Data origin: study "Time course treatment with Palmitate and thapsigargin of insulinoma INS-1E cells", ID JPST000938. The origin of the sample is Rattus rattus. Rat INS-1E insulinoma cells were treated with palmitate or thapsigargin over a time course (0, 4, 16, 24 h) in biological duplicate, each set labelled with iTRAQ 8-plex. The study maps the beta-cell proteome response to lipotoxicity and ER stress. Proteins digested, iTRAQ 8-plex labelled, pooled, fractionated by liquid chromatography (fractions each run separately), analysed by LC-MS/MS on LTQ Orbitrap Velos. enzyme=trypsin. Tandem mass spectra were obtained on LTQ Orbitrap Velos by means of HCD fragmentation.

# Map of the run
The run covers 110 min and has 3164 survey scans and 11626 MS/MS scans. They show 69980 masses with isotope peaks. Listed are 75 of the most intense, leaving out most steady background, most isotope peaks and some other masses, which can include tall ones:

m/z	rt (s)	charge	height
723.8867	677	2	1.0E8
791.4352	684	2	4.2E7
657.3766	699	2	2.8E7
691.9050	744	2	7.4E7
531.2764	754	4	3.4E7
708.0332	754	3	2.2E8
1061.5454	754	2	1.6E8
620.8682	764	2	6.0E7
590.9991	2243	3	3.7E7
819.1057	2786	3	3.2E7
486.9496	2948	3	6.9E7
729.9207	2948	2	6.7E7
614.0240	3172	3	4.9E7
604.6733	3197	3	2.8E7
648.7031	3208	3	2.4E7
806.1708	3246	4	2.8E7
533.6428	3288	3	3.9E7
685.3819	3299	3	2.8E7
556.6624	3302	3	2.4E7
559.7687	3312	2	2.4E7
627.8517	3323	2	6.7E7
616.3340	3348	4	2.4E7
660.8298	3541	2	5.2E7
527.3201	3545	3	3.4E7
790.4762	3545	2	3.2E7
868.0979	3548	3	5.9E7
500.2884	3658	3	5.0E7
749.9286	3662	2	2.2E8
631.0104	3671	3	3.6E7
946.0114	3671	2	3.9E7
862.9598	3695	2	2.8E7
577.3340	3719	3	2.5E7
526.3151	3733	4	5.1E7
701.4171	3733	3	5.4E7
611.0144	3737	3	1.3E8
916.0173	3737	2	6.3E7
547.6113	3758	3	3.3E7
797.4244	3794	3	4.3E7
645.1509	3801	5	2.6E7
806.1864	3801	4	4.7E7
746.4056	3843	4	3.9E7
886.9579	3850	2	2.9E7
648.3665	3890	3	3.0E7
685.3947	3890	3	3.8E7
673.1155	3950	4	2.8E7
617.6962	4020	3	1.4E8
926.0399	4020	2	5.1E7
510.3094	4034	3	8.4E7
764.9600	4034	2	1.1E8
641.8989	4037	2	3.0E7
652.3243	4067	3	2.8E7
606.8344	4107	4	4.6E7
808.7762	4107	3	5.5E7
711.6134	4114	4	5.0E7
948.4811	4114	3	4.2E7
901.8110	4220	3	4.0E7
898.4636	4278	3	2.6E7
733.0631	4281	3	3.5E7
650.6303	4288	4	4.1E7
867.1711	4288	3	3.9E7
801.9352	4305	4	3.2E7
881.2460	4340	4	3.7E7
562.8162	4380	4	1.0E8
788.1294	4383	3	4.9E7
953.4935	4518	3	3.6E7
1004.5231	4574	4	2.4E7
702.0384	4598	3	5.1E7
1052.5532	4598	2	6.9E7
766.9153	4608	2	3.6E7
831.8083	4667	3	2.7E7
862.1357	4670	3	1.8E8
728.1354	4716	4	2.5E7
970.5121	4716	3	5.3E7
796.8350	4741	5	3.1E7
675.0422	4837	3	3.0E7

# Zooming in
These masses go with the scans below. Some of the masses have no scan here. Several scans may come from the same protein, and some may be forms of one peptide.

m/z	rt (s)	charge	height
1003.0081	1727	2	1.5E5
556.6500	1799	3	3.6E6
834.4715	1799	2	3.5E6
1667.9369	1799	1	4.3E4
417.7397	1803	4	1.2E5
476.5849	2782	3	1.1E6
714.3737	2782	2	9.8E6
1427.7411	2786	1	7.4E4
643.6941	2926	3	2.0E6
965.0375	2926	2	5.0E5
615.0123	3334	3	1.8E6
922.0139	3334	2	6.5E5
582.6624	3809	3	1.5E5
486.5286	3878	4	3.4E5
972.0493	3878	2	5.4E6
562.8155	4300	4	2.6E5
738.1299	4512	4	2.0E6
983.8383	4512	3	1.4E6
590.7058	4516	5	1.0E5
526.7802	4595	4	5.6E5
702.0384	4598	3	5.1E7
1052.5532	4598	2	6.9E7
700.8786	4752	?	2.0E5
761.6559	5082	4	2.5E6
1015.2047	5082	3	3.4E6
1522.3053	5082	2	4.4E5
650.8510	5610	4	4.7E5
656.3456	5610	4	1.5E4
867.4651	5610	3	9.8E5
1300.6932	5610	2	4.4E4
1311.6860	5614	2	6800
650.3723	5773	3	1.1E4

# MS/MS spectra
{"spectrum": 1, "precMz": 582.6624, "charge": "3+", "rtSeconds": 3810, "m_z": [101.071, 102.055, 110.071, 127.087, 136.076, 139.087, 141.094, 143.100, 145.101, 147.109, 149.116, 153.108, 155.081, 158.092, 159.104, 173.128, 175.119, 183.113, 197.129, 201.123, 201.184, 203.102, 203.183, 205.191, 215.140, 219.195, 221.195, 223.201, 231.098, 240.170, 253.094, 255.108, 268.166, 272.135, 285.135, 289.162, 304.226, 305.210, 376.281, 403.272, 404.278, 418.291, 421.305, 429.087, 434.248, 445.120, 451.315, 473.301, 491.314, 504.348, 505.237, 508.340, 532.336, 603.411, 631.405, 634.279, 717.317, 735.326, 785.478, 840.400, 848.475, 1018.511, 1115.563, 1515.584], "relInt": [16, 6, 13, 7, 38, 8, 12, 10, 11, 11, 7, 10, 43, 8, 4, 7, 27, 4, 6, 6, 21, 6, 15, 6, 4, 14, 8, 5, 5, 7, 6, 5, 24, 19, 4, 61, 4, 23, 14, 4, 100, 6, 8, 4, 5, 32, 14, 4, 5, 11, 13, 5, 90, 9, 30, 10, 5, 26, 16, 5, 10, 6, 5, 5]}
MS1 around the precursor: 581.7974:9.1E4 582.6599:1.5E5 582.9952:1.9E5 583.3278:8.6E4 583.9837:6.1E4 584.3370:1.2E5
Best match: [iTRAQ8plex]-VQVPGLLTETDNR
Probability correct: 99%
Protein: Bromodomain adjacent to zinc finger domain, 2A (Baz2a, A0ABK0LBX1, Rattus norvegicus)
Annotation:
ion	m/z
imm. Q	101.07
imm. E	102.06
int(PG-CO)	127.09
int(PG)	155.08
y1-NH3	158.09
y1	175.12
int(VP)	197.13
int(TE-CO)	203.10
int(LT)	215.14
int(TE)	231.10
int(PGL)	268.17
y2-NH3	272.14
y2	289.16
tag ion	305.21
a1	376.28
b1	404.28
a2	504.35
y4	505.24
b2	532.34
a3	603.41
b3	631.41
y5	634.28
y6-H2O	717.32
y6	735.33
b5	785.48
y9	1018.51
y10	1115.56

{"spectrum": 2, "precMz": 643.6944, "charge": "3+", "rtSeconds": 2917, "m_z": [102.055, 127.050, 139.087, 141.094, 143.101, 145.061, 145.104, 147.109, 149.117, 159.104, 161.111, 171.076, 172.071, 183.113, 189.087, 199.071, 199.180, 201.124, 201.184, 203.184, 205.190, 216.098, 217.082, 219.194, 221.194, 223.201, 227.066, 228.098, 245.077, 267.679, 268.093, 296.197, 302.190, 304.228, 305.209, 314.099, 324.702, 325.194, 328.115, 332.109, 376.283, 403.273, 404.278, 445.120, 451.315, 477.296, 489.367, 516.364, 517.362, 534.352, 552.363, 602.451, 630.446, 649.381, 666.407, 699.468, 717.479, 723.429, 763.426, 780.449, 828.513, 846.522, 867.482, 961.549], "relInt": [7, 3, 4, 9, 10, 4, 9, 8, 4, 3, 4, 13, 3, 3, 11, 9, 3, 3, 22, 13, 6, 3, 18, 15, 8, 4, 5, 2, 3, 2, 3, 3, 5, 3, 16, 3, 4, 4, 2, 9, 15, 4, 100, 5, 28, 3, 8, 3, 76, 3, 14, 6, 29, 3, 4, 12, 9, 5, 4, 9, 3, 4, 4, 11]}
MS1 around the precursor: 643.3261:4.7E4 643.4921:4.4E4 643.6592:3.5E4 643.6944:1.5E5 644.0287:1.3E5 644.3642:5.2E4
Best match: [iTRAQ8plex]-VLLSEDTSGGNTK[iTRAQ8plex]
Probability correct: 99%
Protein: Isoform 1 of Natural resistance-associated macrophage protein 2 (Slc11a2, O54902-2, Rattus norvegicus)
Annotation:
ion	m/z
imm. E	102.06
int(SG-H2O)	127.05
int(SG)	145.06
int(TS-H2O)	171.08
int(GN)	172.07
int(LS-H2O)	183.11
int(TS)	189.09
int(SE-H2O)	199.07
int(LS)	201.12
int(NT)	216.10
int(SE)	217.08
int(ED-H2O)	227.07
int(ED)	245.08
y2-H2O++	267.68
tag ion	305.21
int(SED-H2O)	314.10
y3-H2O++	324.70
y3-NH3++	325.19
int(SED)	332.11
a1	376.28
b1	404.28
y1	451.32
a2	489.37
b2	517.36
y2-H2O	534.35
y2	552.36
a3	602.45
b3	630.45
y3-NH3	649.38
y3	666.41
b4-H2O	699.47
b4	717.48
y4	723.43
y5	780.45
b5-H2O	828.51
b5	846.52
y6	867.48
b6	961.55

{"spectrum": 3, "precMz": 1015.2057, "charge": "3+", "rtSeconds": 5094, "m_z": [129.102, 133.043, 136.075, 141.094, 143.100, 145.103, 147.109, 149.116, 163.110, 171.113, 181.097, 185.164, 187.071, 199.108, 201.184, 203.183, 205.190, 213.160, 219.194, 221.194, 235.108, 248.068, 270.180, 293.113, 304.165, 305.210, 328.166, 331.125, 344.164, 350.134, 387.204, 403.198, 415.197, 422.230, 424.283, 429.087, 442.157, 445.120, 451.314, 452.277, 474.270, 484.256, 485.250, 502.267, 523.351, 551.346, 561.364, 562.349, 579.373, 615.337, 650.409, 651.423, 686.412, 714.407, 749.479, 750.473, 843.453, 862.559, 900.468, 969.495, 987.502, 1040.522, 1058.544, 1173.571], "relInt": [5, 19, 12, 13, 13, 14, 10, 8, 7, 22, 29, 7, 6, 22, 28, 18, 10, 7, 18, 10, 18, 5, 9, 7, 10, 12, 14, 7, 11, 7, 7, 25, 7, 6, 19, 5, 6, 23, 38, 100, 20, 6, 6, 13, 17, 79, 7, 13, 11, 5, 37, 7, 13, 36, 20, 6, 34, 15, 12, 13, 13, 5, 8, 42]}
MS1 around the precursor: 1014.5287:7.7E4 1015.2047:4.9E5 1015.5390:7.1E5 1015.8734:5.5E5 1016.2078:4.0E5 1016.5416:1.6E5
Best match: [iTRAQ8plex]-FVYEGSADFSC[Carbamidomethyl]LPTFGVIVAQK[iTRAQ8plex]
Probability correct: 99%
Protein: Peroxisomal multifunctional enzyme type 2 (Hsd17b4, P97852, Rattus norvegicus)
Annotation:
ion	m/z
imm. C(cam)	133.04
imm. Y	136.08
int(VA)	171.11
int(PT-H2O)	181.10
int(VI-CO)	185.16
int(EG)	187.07
int(PT)	199.11
int(VI)	213.16
int(FS)	235.11
int(SC[Carbamidomethyl])	248.07
int(GVI)	270.18
int(YE)	293.11
int(FGV)	304.17
tag ion	305.21
int(GSAD)	331.13
int(YEG)	350.13
int(PTFG)	403.20
a1	424.28
y1	451.31
b1	452.28
int(PTFGV)	502.27
a2	523.35
b2	551.35
y2-H2O	561.36
y2-NH3	562.35
y2	579.37
int(PTFGVI)	615.34
y3	650.41
y3 isotope	651.42
a3	686.41
b3	714.41
y4	749.48
y4 isotope	750.47
b4	843.45
y5	862.56
b5	900.47
b6-H2O	969.50
b6	987.50
b7-H2O	1040.52
b7	1058.54
b8	1173.57

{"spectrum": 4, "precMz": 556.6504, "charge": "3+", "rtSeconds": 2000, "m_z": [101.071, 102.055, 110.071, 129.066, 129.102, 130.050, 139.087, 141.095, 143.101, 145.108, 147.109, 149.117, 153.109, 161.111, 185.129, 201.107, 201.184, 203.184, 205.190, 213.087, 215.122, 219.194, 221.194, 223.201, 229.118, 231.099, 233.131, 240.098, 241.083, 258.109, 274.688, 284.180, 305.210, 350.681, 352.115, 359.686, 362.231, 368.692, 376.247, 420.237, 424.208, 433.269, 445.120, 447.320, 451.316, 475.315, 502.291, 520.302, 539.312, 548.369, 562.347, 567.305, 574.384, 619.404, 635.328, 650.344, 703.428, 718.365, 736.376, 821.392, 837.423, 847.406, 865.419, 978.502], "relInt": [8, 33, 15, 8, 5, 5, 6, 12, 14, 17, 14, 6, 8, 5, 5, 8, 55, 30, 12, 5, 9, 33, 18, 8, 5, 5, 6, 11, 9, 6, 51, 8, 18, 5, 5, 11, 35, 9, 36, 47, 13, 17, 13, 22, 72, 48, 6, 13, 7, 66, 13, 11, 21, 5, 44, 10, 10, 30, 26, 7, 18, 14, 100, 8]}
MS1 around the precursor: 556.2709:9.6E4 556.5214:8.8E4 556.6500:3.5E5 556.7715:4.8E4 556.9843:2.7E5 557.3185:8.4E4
Best match: [iTRAQ8plex]-AGSDTELAAPK[iTRAQ8plex]
Probability correct: 99%
Protein: Fatty acid synthase (Fasn, P12785, Rattus norvegicus)
Annotation:
ion	m/z
imm. E	102.06
int(LA)	185.13
int(TE-H2O)	213.09
int(TE)	231.10
y2++	274.69
tag ion	305.21
b1	376.25
b2	433.27
y1	451.32
b3-H2O	502.29
b3	520.30
y2	548.37
y3	619.40
b4	635.33
b5-H2O	718.37
b5	736.38
a6	837.42
b6-H2O	847.41
b6	865.42
b7	978.50

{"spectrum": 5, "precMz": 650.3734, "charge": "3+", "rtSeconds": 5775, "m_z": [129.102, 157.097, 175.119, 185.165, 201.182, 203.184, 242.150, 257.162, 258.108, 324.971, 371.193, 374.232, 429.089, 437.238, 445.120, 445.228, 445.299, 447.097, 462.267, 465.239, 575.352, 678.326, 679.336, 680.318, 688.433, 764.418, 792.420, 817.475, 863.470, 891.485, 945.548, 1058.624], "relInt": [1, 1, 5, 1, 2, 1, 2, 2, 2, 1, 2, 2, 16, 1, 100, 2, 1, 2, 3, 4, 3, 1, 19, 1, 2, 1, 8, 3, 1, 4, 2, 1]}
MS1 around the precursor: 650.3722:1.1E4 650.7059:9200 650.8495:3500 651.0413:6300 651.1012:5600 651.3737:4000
Best match: [iTRAQ8plex]-C[Carbamidomethyl]VDLVIQELISTVR
Probability correct: 99%
Protein: Dynamin-2 (Dnm2, P39052, Rattus norvegicus)
Annotation:
ion	m/z
y1	175.12
y2-NH3	257.16
int(IQE)	371.19
a1	437.24
y4	462.27
b1	465.24
y5	575.35
b3	679.34
y6	688.43
a4	764.42
b4	792.42
y7	817.48
b5	891.49
y8	945.55
y9	1058.62

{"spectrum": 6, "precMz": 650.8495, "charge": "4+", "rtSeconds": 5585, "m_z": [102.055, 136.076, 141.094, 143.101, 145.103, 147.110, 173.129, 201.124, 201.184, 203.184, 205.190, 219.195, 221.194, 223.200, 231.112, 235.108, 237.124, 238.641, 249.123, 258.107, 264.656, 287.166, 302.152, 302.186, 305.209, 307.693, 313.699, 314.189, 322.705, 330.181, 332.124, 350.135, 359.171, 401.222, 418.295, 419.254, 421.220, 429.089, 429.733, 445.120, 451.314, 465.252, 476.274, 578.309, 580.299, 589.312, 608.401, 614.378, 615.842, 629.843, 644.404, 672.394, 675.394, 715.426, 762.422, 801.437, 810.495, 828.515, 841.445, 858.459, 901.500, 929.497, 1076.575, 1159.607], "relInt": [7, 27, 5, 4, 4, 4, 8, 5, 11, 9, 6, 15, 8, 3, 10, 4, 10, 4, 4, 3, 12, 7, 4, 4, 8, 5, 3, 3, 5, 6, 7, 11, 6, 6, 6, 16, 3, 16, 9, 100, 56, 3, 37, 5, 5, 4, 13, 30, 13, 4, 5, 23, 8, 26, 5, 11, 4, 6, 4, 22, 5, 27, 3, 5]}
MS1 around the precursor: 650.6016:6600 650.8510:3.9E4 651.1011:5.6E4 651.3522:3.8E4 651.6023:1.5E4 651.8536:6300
Best match: [iTRAQ8plex]-NGPVEGAFTVFSDFLTYK[iTRAQ8plex]
Probability correct: 99%
Protein: Cathepsin B (Ctsb, P00787, Rattus norvegicus)
Annotation:
ion	m/z
imm. E	102.06
imm. Y	136.08
int(TV-CO)	173.13
int(TV)	201.12
int(FT-H2O)	231.11
int(FS)	235.11
int(FT)	249.12
int(EGA)	258.11
tag ion	305.21
y2++	307.69
int(FSD-H2O)	332.12
int(FSD)	350.14
b1	419.25
y1	451.31
b2	476.27
y2	614.38
a4	644.40
b4	672.39
y3	715.43
b5	801.44
y4-H2O	810.50
y4	828.52
b6	858.46
a7	901.50
b7	929.50
b9-H2O	1159.61

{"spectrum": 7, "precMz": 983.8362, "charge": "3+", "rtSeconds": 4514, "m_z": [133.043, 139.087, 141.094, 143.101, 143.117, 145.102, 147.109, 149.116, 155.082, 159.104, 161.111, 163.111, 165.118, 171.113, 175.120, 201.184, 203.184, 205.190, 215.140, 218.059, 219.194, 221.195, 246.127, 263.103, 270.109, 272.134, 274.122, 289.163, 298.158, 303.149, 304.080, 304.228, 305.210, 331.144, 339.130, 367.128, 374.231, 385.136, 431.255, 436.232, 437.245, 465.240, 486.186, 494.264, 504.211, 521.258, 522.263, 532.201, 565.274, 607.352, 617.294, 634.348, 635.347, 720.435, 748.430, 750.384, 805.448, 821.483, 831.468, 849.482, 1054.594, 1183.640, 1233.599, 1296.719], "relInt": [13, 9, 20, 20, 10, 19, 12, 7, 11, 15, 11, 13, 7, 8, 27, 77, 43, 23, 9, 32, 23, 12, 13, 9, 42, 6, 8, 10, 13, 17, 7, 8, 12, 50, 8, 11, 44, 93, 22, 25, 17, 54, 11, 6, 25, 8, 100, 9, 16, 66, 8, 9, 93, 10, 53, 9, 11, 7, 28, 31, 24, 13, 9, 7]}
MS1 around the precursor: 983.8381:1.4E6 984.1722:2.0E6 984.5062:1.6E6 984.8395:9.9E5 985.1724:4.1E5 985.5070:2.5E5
Best match: [iTRAQ8plex]-C[Carbamidomethyl]GILTPGDDFLC[Carbamidomethyl]LEGK[iTRAQ8plex]EFNR
Probability correct: 99%
Protein: Plasma membrane calcium-transporting ATPase 4 (Atp2b4, Q64542, Rattus norvegicus)
Annotation:
ion	m/z
imm. C(cam)	133.04
int(GI-CO)	143.12
int(PG)	155.08
int(GI)	171.11
y1	175.12
int(LT)	215.14
int(LC[Carbamidomethyl]-CO)	246.13
int(DF)	263.10
int(PGD)	270.11
y2-NH3	272.13
int(LC[Carbamidomethyl])	274.12
y2	289.16
tag ion	305.21
int(PGDD)	385.14
y3	436.23
a1	437.25
b1	465.24
a2	494.26
b2	522.26
int(PGDDF)	532.20
y4	565.27
a3	607.35
b3	635.35
a4	720.44
b4	748.43
a5	821.48
b5-H2O	831.47
b5	849.48
y6	1054.59
y7	1183.64
b9	1233.60
y8	1296.72

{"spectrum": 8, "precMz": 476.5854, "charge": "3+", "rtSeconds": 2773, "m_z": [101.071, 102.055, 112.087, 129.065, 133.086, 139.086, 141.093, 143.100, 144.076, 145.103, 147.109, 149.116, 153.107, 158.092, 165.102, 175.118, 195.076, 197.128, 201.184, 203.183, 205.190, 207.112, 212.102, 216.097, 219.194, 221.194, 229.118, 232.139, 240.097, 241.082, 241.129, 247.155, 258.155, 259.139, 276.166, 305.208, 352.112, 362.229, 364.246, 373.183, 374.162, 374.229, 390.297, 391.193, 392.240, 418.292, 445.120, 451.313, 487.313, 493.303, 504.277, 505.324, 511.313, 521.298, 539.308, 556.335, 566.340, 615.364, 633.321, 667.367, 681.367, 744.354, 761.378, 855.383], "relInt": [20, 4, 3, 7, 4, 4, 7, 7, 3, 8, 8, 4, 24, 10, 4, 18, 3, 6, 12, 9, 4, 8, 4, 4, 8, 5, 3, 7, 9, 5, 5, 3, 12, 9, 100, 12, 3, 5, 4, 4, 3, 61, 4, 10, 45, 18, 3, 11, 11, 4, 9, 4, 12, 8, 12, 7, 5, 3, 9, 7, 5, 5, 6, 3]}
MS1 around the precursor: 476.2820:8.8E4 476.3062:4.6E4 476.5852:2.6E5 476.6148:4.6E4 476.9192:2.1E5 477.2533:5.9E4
Best match: [iTRAQ8plex]-SFQQELDTR
Probability correct: 99%
Protein: Translin-associated protein X (Tsnax, Q9JHB5, Rattus norvegicus)
Annotation:
ion	m/z
imm. Q	101.07
imm. E	102.06
imm. R-NH3	112.09
y1-NH3	158.09
y1	175.12
int(LD)	229.12
y2-H2O	258.16
y2-NH3	259.14
y2	276.17
tag ion	305.21
a1	364.25
y3-H2O	373.18
y3-NH3	374.16
y3	391.19
b1	392.24
y4	504.28
a2	511.31
b2-H2O	521.30
b2	539.31
y5	633.32
b3	667.37
y6-NH3	744.35
y6	761.38

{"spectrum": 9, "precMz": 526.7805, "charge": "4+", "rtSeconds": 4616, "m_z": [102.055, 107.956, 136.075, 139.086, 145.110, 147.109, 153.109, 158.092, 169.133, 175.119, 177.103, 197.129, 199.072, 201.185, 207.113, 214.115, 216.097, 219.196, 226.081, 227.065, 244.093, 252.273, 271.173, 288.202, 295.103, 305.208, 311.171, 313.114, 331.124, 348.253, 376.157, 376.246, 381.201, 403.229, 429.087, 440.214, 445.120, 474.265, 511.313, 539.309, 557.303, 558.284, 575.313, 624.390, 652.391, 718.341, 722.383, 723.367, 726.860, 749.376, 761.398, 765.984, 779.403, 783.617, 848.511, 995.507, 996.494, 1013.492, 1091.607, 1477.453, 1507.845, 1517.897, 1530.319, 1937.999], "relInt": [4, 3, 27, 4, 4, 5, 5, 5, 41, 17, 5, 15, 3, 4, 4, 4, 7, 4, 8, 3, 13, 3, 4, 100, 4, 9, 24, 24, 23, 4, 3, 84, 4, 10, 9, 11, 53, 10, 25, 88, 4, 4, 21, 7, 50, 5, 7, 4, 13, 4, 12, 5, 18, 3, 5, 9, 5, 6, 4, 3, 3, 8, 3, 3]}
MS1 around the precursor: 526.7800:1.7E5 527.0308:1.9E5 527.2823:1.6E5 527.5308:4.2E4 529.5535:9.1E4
Best match: [iTRAQ8plex]-AYLPVNESFGFTADLR
Probability correct: 99%
Protein: Elongation factor 2 (Eef2, P05197, Rattus norvegicus)
Annotation:
ion	m/z
imm. E	102.06
imm. Y	136.08
y1-NH3	158.09
int(PV-CO)	169.13
y1	175.12
int(PV)	197.13
int(VN)	214.12
int(NE-CO)	216.10
int(NE-H2O)	226.08
int(NE)	244.09
y2-NH3	271.17
y2	288.20
tag ion	305.21
int(PVN)	311.17
int(NES-H2O)	313.11
int(NES)	331.12
a1	348.25
b1	376.25
y7-H2O++	381.20
y3	403.23
int(PVNE)	440.21
y4	474.27
a2	511.31
b2	539.31
y5-H2O	557.30
y5-NH3	558.28
y5	575.31
a3	624.39
b3	652.39
y13-NH3++	718.34
y6	722.38
y13++	726.86
y7-H2O	761.40
y7	779.40
b5	848.51
y9-H2O	995.51
y9-H2O isotope	996.49
y9	1013.49
b7	1091.61

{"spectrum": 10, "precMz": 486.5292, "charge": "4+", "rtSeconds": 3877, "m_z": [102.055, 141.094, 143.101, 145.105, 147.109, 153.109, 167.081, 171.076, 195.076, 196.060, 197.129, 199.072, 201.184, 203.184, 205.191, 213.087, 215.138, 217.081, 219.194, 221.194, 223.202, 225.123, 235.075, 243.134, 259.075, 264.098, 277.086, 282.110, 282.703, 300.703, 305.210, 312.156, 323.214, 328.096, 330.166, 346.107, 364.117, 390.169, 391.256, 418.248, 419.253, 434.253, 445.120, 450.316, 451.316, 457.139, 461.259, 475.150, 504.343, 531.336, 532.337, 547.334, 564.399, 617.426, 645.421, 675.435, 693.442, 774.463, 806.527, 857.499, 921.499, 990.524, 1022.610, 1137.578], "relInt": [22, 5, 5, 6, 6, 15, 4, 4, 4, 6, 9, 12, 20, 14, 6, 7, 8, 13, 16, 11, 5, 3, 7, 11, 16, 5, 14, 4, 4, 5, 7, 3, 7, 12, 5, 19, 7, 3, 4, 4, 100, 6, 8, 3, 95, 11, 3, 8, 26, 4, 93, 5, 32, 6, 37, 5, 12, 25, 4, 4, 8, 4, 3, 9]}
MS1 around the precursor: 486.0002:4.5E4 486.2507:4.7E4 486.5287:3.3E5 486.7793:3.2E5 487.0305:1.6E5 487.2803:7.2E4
Best match: [iTRAQ8plex]-NLIEM[Oxidation]SELEIK[iTRAQ8plex]
Probability correct: 99%
Protein: Sorting nexin-5 (Snx5, B1H267, Rattus norvegicus)
Annotation:
ion	m/z
imm. E	102.06
int(SE-H2O)	199.07
int(IE-CO)	215.14
int(SE)	217.08
int(IE-H2O)	225.12
int(M[Oxidation]S)	235.08
int(IE)	243.13
int(EM[Oxidation]-H2O)	259.08
int(EM[Oxidation])	277.09
y2++	282.70
tag ion	305.21
int(SEL-H2O)	312.16
int(SEL)	330.17
int(EM[Oxidation]S-H2O)	346.11
int(EM[Oxidation]S)	364.12
int(IEM[Oxidation])	390.17
a1	391.26
b1	419.25
y1	451.32
a2	504.34
b2	532.34
y2	564.40
a3	617.43
b3	645.42
y3-H2O	675.44
y3	693.44
b4	774.46
y4	806.53
b5-CH4SO	857.50
b5	921.50
b6-H2O	990.52
b7	1137.58

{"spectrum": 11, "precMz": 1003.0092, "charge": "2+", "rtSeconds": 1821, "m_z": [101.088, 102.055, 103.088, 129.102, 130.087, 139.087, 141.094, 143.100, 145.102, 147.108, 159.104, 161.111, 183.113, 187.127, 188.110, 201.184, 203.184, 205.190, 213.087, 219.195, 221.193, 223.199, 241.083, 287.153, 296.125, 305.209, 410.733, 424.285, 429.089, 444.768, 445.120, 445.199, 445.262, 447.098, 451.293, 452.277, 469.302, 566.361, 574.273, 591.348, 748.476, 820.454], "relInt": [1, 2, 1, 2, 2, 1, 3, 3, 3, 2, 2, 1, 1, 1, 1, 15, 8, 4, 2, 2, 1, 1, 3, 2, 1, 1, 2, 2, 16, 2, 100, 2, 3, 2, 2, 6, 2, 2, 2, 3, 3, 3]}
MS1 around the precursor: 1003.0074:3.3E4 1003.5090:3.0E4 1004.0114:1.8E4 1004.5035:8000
Best match: no peptide assigned

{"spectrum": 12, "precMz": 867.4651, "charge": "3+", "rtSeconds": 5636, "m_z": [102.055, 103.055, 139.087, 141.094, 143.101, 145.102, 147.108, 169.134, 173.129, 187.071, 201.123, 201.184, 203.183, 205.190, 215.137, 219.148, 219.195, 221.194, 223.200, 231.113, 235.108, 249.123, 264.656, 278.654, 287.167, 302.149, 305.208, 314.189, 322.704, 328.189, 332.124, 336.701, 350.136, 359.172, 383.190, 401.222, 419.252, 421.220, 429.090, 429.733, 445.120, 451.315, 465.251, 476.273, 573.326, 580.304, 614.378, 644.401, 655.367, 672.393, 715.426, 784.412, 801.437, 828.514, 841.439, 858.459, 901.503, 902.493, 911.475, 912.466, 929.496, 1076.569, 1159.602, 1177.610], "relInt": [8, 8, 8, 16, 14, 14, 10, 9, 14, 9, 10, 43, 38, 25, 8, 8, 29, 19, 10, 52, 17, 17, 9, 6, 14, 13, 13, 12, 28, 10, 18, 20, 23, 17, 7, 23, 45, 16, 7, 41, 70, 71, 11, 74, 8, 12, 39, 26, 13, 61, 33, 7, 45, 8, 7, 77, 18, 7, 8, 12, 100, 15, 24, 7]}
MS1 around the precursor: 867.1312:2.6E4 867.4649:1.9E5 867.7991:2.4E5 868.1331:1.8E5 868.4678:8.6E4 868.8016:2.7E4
Same neutral mass as scan 6, in a different charge state. The peaks in common include scan 6's b4, b5, b6, b7, y1, y2, y3 and y4.
Best match: [iTRAQ8plex]-NGPVEGAFTVFSDFLTYK[iTRAQ8plex]
Probability correct: 99%
Protein: Cathepsin B (Ctsb, P00787, Rattus norvegicus)
Annotation:
ion	m/z
imm. E	102.06
int(TV-CO)	173.13
int(EG)	187.07
int(TV)	201.12
int(LT)	215.14
int(FT-H2O)	231.11
int(FS)	235.11
int(FT)	249.12
tag ion	305.21
int(FSD-H2O)	332.12
int(FSD)	350.14
int(GPVE)	383.19
b1	419.25
y1	451.32
b2	476.27
b3	573.33
y2	614.38
a4	644.40
b4-NH3	655.37
b4	672.39
y3	715.43
b5-NH3	784.41
b5	801.44
y4	828.51
b6-NH3	841.44
b6	858.46
a7	901.50
a7 isotope	902.49
b7-H2O	911.48
b7-NH3	912.47
b7	929.50
b8	1076.57
b9-H2O	1159.60
b9	1177.61

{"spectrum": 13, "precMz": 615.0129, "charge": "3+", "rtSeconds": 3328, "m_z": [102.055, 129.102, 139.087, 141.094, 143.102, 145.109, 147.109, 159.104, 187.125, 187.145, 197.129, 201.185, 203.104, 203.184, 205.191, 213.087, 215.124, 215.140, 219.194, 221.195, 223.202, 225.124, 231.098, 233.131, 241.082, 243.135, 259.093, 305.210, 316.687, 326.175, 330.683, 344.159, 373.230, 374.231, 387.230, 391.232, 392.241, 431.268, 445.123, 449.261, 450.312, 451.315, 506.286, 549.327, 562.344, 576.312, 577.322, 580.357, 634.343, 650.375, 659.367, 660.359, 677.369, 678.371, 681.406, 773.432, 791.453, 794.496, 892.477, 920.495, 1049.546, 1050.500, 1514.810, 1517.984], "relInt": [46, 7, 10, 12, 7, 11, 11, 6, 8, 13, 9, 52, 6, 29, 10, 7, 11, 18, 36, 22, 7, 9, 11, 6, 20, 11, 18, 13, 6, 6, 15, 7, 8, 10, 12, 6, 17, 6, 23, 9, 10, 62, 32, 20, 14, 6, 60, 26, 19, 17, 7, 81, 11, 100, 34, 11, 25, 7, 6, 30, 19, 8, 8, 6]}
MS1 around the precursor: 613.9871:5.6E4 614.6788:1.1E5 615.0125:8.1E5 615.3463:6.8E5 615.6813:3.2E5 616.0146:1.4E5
Best match: [iTRAQ8plex]-SGGATIEELTEK[iTRAQ8plex]
Probability correct: 99%
Protein: Protein SON (Son, F1MAQ7, Rattus norvegicus)
Annotation:
ion	m/z
imm. E	102.06
int(TI-CO)	187.15
int(TI-H2O)	197.13
int(TE-CO)	203.10
int(TE-H2O)	213.09
int(TI)	215.14
int(IE-H2O)	225.12
int(TE)	231.10
int(EE-H2O)	241.08
int(IE)	243.14
int(EE)	259.09
tag ion	305.21
b1	392.24
b2	449.26
y1	451.32
b3	506.29
a4	549.33
y2-H2O	562.34
b4	577.32
y2	580.36
a5	650.38
b5-H2O	660.36
b5	678.37
y3	681.41
b6-H2O	773.43
b6	791.45
y4	794.50
b7	920.50
b8	1049.55

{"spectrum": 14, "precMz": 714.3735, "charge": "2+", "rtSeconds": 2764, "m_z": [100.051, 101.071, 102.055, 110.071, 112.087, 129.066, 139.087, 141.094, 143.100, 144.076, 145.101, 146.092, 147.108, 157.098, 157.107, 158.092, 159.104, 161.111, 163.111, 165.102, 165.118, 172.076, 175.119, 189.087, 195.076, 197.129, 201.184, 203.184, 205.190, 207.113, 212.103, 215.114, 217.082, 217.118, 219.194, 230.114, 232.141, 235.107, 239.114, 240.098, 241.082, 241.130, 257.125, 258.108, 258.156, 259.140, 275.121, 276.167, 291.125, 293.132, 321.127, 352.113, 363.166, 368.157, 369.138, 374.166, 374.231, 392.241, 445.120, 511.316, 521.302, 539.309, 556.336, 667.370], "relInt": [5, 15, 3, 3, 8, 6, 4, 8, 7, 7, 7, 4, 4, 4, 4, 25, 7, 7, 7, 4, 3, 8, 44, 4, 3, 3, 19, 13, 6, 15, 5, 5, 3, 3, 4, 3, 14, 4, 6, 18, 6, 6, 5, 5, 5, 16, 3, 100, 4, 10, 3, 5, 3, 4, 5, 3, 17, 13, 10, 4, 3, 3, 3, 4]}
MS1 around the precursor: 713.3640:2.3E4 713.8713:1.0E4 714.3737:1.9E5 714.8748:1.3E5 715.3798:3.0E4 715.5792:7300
The same neutral mass as scan 8, at another charge and at about the same time. Recurring here: scan 8's b1, b2, b3, y1 and y2.
Best match: [iTRAQ8plex]-SFQQELDTR
Probability correct: 99%
Protein: Translin-associated protein X (Tsnax, Q9JHB5, Rattus norvegicus)
Annotation:
ion	m/z
imm. Q	101.07
imm. E	102.06
imm. R-NH3	112.09
y1-H2O	157.11
y1-NH3	158.09
y1	175.12
y2-H2O	258.16
y2-NH3	259.14
y2	276.17
y3-NH3	374.17
b1	392.24
a2	511.32
b2-H2O	521.30
b2	539.31
b3	667.37

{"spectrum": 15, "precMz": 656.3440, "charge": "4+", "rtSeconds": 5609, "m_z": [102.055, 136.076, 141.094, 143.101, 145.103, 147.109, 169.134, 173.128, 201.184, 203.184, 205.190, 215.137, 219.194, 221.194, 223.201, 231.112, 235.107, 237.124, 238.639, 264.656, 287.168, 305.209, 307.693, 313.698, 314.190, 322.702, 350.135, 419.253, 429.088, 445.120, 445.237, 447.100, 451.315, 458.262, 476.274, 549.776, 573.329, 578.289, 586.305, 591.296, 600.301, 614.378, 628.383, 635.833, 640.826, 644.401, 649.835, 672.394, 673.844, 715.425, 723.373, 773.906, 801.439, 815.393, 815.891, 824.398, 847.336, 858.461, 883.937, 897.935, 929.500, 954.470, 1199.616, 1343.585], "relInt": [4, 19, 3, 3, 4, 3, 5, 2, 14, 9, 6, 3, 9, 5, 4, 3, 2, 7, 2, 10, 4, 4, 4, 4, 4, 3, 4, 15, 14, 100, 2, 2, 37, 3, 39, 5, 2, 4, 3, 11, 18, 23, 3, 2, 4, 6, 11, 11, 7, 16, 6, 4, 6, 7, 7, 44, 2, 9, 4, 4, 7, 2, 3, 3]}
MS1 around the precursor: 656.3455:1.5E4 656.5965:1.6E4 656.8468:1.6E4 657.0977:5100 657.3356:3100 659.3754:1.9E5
Against scan 12, the neutral mass is about 21.97 Da heavier. The peaks in common include that scan's b3, b4, b5, b6, b7, y1, y2 and y3.
Best match: [iTRAQ8plex]-NGPVEGAFTVFSDFLTYK[iTRAQ8plex] with a sodium ion in place of a proton (+21.982 Da) (unlocalised)
Probability correct: 90%
Protein: Cathepsin B (Ctsb, P00787, Rattus norvegicus)
Annotation:
ion	m/z
imm. E	102.06
imm. Y	136.08
int(LT)	215.14
int(FS)	235.11
tag ion	305.21
y2++	307.69
b1	419.25
y1	451.32
b2-H2O	458.26
b2	476.27
b3	573.33
y2	614.38
a4	644.40
b4	672.39
y8++	673.84
y3	715.43
y9++	723.37
y10++	773.91
b5	801.44
b6	858.46
b7	929.50
y7	1199.62

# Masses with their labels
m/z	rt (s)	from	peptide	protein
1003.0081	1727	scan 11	unknown	-
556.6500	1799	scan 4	[iTRAQ8plex]-AGSDTELAAPK[iTRAQ8plex]	Fasn
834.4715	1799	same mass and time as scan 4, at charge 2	[iTRAQ8plex]-AGSDTELAAPK[iTRAQ8plex]	Fasn
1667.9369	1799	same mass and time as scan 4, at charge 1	[iTRAQ8plex]-AGSDTELAAPK[iTRAQ8plex]	Fasn
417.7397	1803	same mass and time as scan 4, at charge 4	[iTRAQ8plex]-AGSDTELAAPK[iTRAQ8plex]	Fasn
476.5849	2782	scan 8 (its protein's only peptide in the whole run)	[iTRAQ8plex]-SFQQELDTR	Tsnax (rests on one peptide)
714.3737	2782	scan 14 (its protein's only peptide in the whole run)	[iTRAQ8plex]-SFQQELDTR	Tsnax (rests on one peptide)
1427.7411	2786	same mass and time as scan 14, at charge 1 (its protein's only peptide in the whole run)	[iTRAQ8plex]-SFQQELDTR	Tsnax (rests on one peptide)
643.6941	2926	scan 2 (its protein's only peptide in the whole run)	[iTRAQ8plex]-VLLSEDTSGGNTK[iTRAQ8plex]	Slc11a2 (rests on one peptide)
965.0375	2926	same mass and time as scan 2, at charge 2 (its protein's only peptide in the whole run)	[iTRAQ8plex]-VLLSEDTSGGNTK[iTRAQ8plex]	Slc11a2 (rests on one peptide)
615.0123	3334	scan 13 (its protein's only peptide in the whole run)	[iTRAQ8plex]-SGGATIEELTEK[iTRAQ8plex]	Son (rests on one peptide)
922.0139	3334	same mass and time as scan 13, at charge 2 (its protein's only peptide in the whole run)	[iTRAQ8plex]-SGGATIEELTEK[iTRAQ8plex]	Son (rests on one peptide)
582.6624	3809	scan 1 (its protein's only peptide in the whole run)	[iTRAQ8plex]-VQVPGLLTETDNR	Baz2a (rests on one peptide)
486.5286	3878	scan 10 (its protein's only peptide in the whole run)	[iTRAQ8plex]-NLIEM[Oxidation]SELEIK[iTRAQ8plex]	Snx5 (rests on one peptide)
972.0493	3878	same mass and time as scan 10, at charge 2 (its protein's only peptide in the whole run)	[iTRAQ8plex]-NLIEM[Oxidation]SELEIK[iTRAQ8plex]	Snx5 (rests on one peptide)
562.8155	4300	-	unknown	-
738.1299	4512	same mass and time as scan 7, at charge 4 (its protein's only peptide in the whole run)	[iTRAQ8plex]-C[Carbamidomethyl]GILTPGDDFLC[Carbamidomethyl]LEGK[iTRAQ8plex]EFNR	Atp2b4 (rests on one peptide)
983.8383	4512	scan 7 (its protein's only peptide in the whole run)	[iTRAQ8plex]-C[Carbamidomethyl]GILTPGDDFLC[Carbamidomethyl]LEGK[iTRAQ8plex]EFNR	Atp2b4 (rests on one peptide)
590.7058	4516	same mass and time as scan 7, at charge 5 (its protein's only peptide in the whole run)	[iTRAQ8plex]-C[Carbamidomethyl]GILTPGDDFLC[Carbamidomethyl]LEGK[iTRAQ8plex]EFNR	Atp2b4 (rests on one peptide)
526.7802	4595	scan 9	[iTRAQ8plex]-AYLPVNESFGFTADLR	Eef2
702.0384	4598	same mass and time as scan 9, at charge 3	[iTRAQ8plex]-AYLPVNESFGFTADLR	Eef2
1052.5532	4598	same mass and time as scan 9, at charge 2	[iTRAQ8plex]-AYLPVNESFGFTADLR	Eef2
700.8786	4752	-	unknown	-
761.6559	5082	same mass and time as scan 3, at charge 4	[iTRAQ8plex]-FVYEGSADFSC[Carbamidomethyl]LPTFGVIVAQK[iTRAQ8plex]	Hsd17b4
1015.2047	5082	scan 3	[iTRAQ8plex]-FVYEGSADFSC[Carbamidomethyl]LPTFGVIVAQK[iTRAQ8plex]	Hsd17b4
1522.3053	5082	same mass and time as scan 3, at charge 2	[iTRAQ8plex]-FVYEGSADFSC[Carbamidomethyl]LPTFGVIVAQK[iTRAQ8plex]	Hsd17b4
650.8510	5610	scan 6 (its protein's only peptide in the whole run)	[iTRAQ8plex]-NGPVEGAFTVFSDFLTYK[iTRAQ8plex]	Ctsb (rests on one peptide)
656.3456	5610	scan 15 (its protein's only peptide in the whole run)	[iTRAQ8plex]-NGPVEGAFTVFSDFLTYK[iTRAQ8plex], carrying a sodium ion in place of a proton (+21.982 Da) at an undetermined site	Ctsb (rests on one peptide)
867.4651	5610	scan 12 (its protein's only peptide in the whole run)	[iTRAQ8plex]-NGPVEGAFTVFSDFLTYK[iTRAQ8plex]	Ctsb (rests on one peptide)
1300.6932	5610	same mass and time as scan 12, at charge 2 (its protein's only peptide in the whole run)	[iTRAQ8plex]-NGPVEGAFTVFSDFLTYK[iTRAQ8plex]	Ctsb (rests on one peptide)
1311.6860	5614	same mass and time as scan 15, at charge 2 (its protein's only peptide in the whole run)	[iTRAQ8plex]-NGPVEGAFTVFSDFLTYK[iTRAQ8plex] + a sodium ion in place of a proton (+21.982 Da) (site open)	Ctsb (rests on one peptide)
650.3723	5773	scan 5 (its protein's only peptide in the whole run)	[iTRAQ8plex]-C[Carbamidomethyl]VDLVIQELISTVR	Dnm2 (rests on one peptide)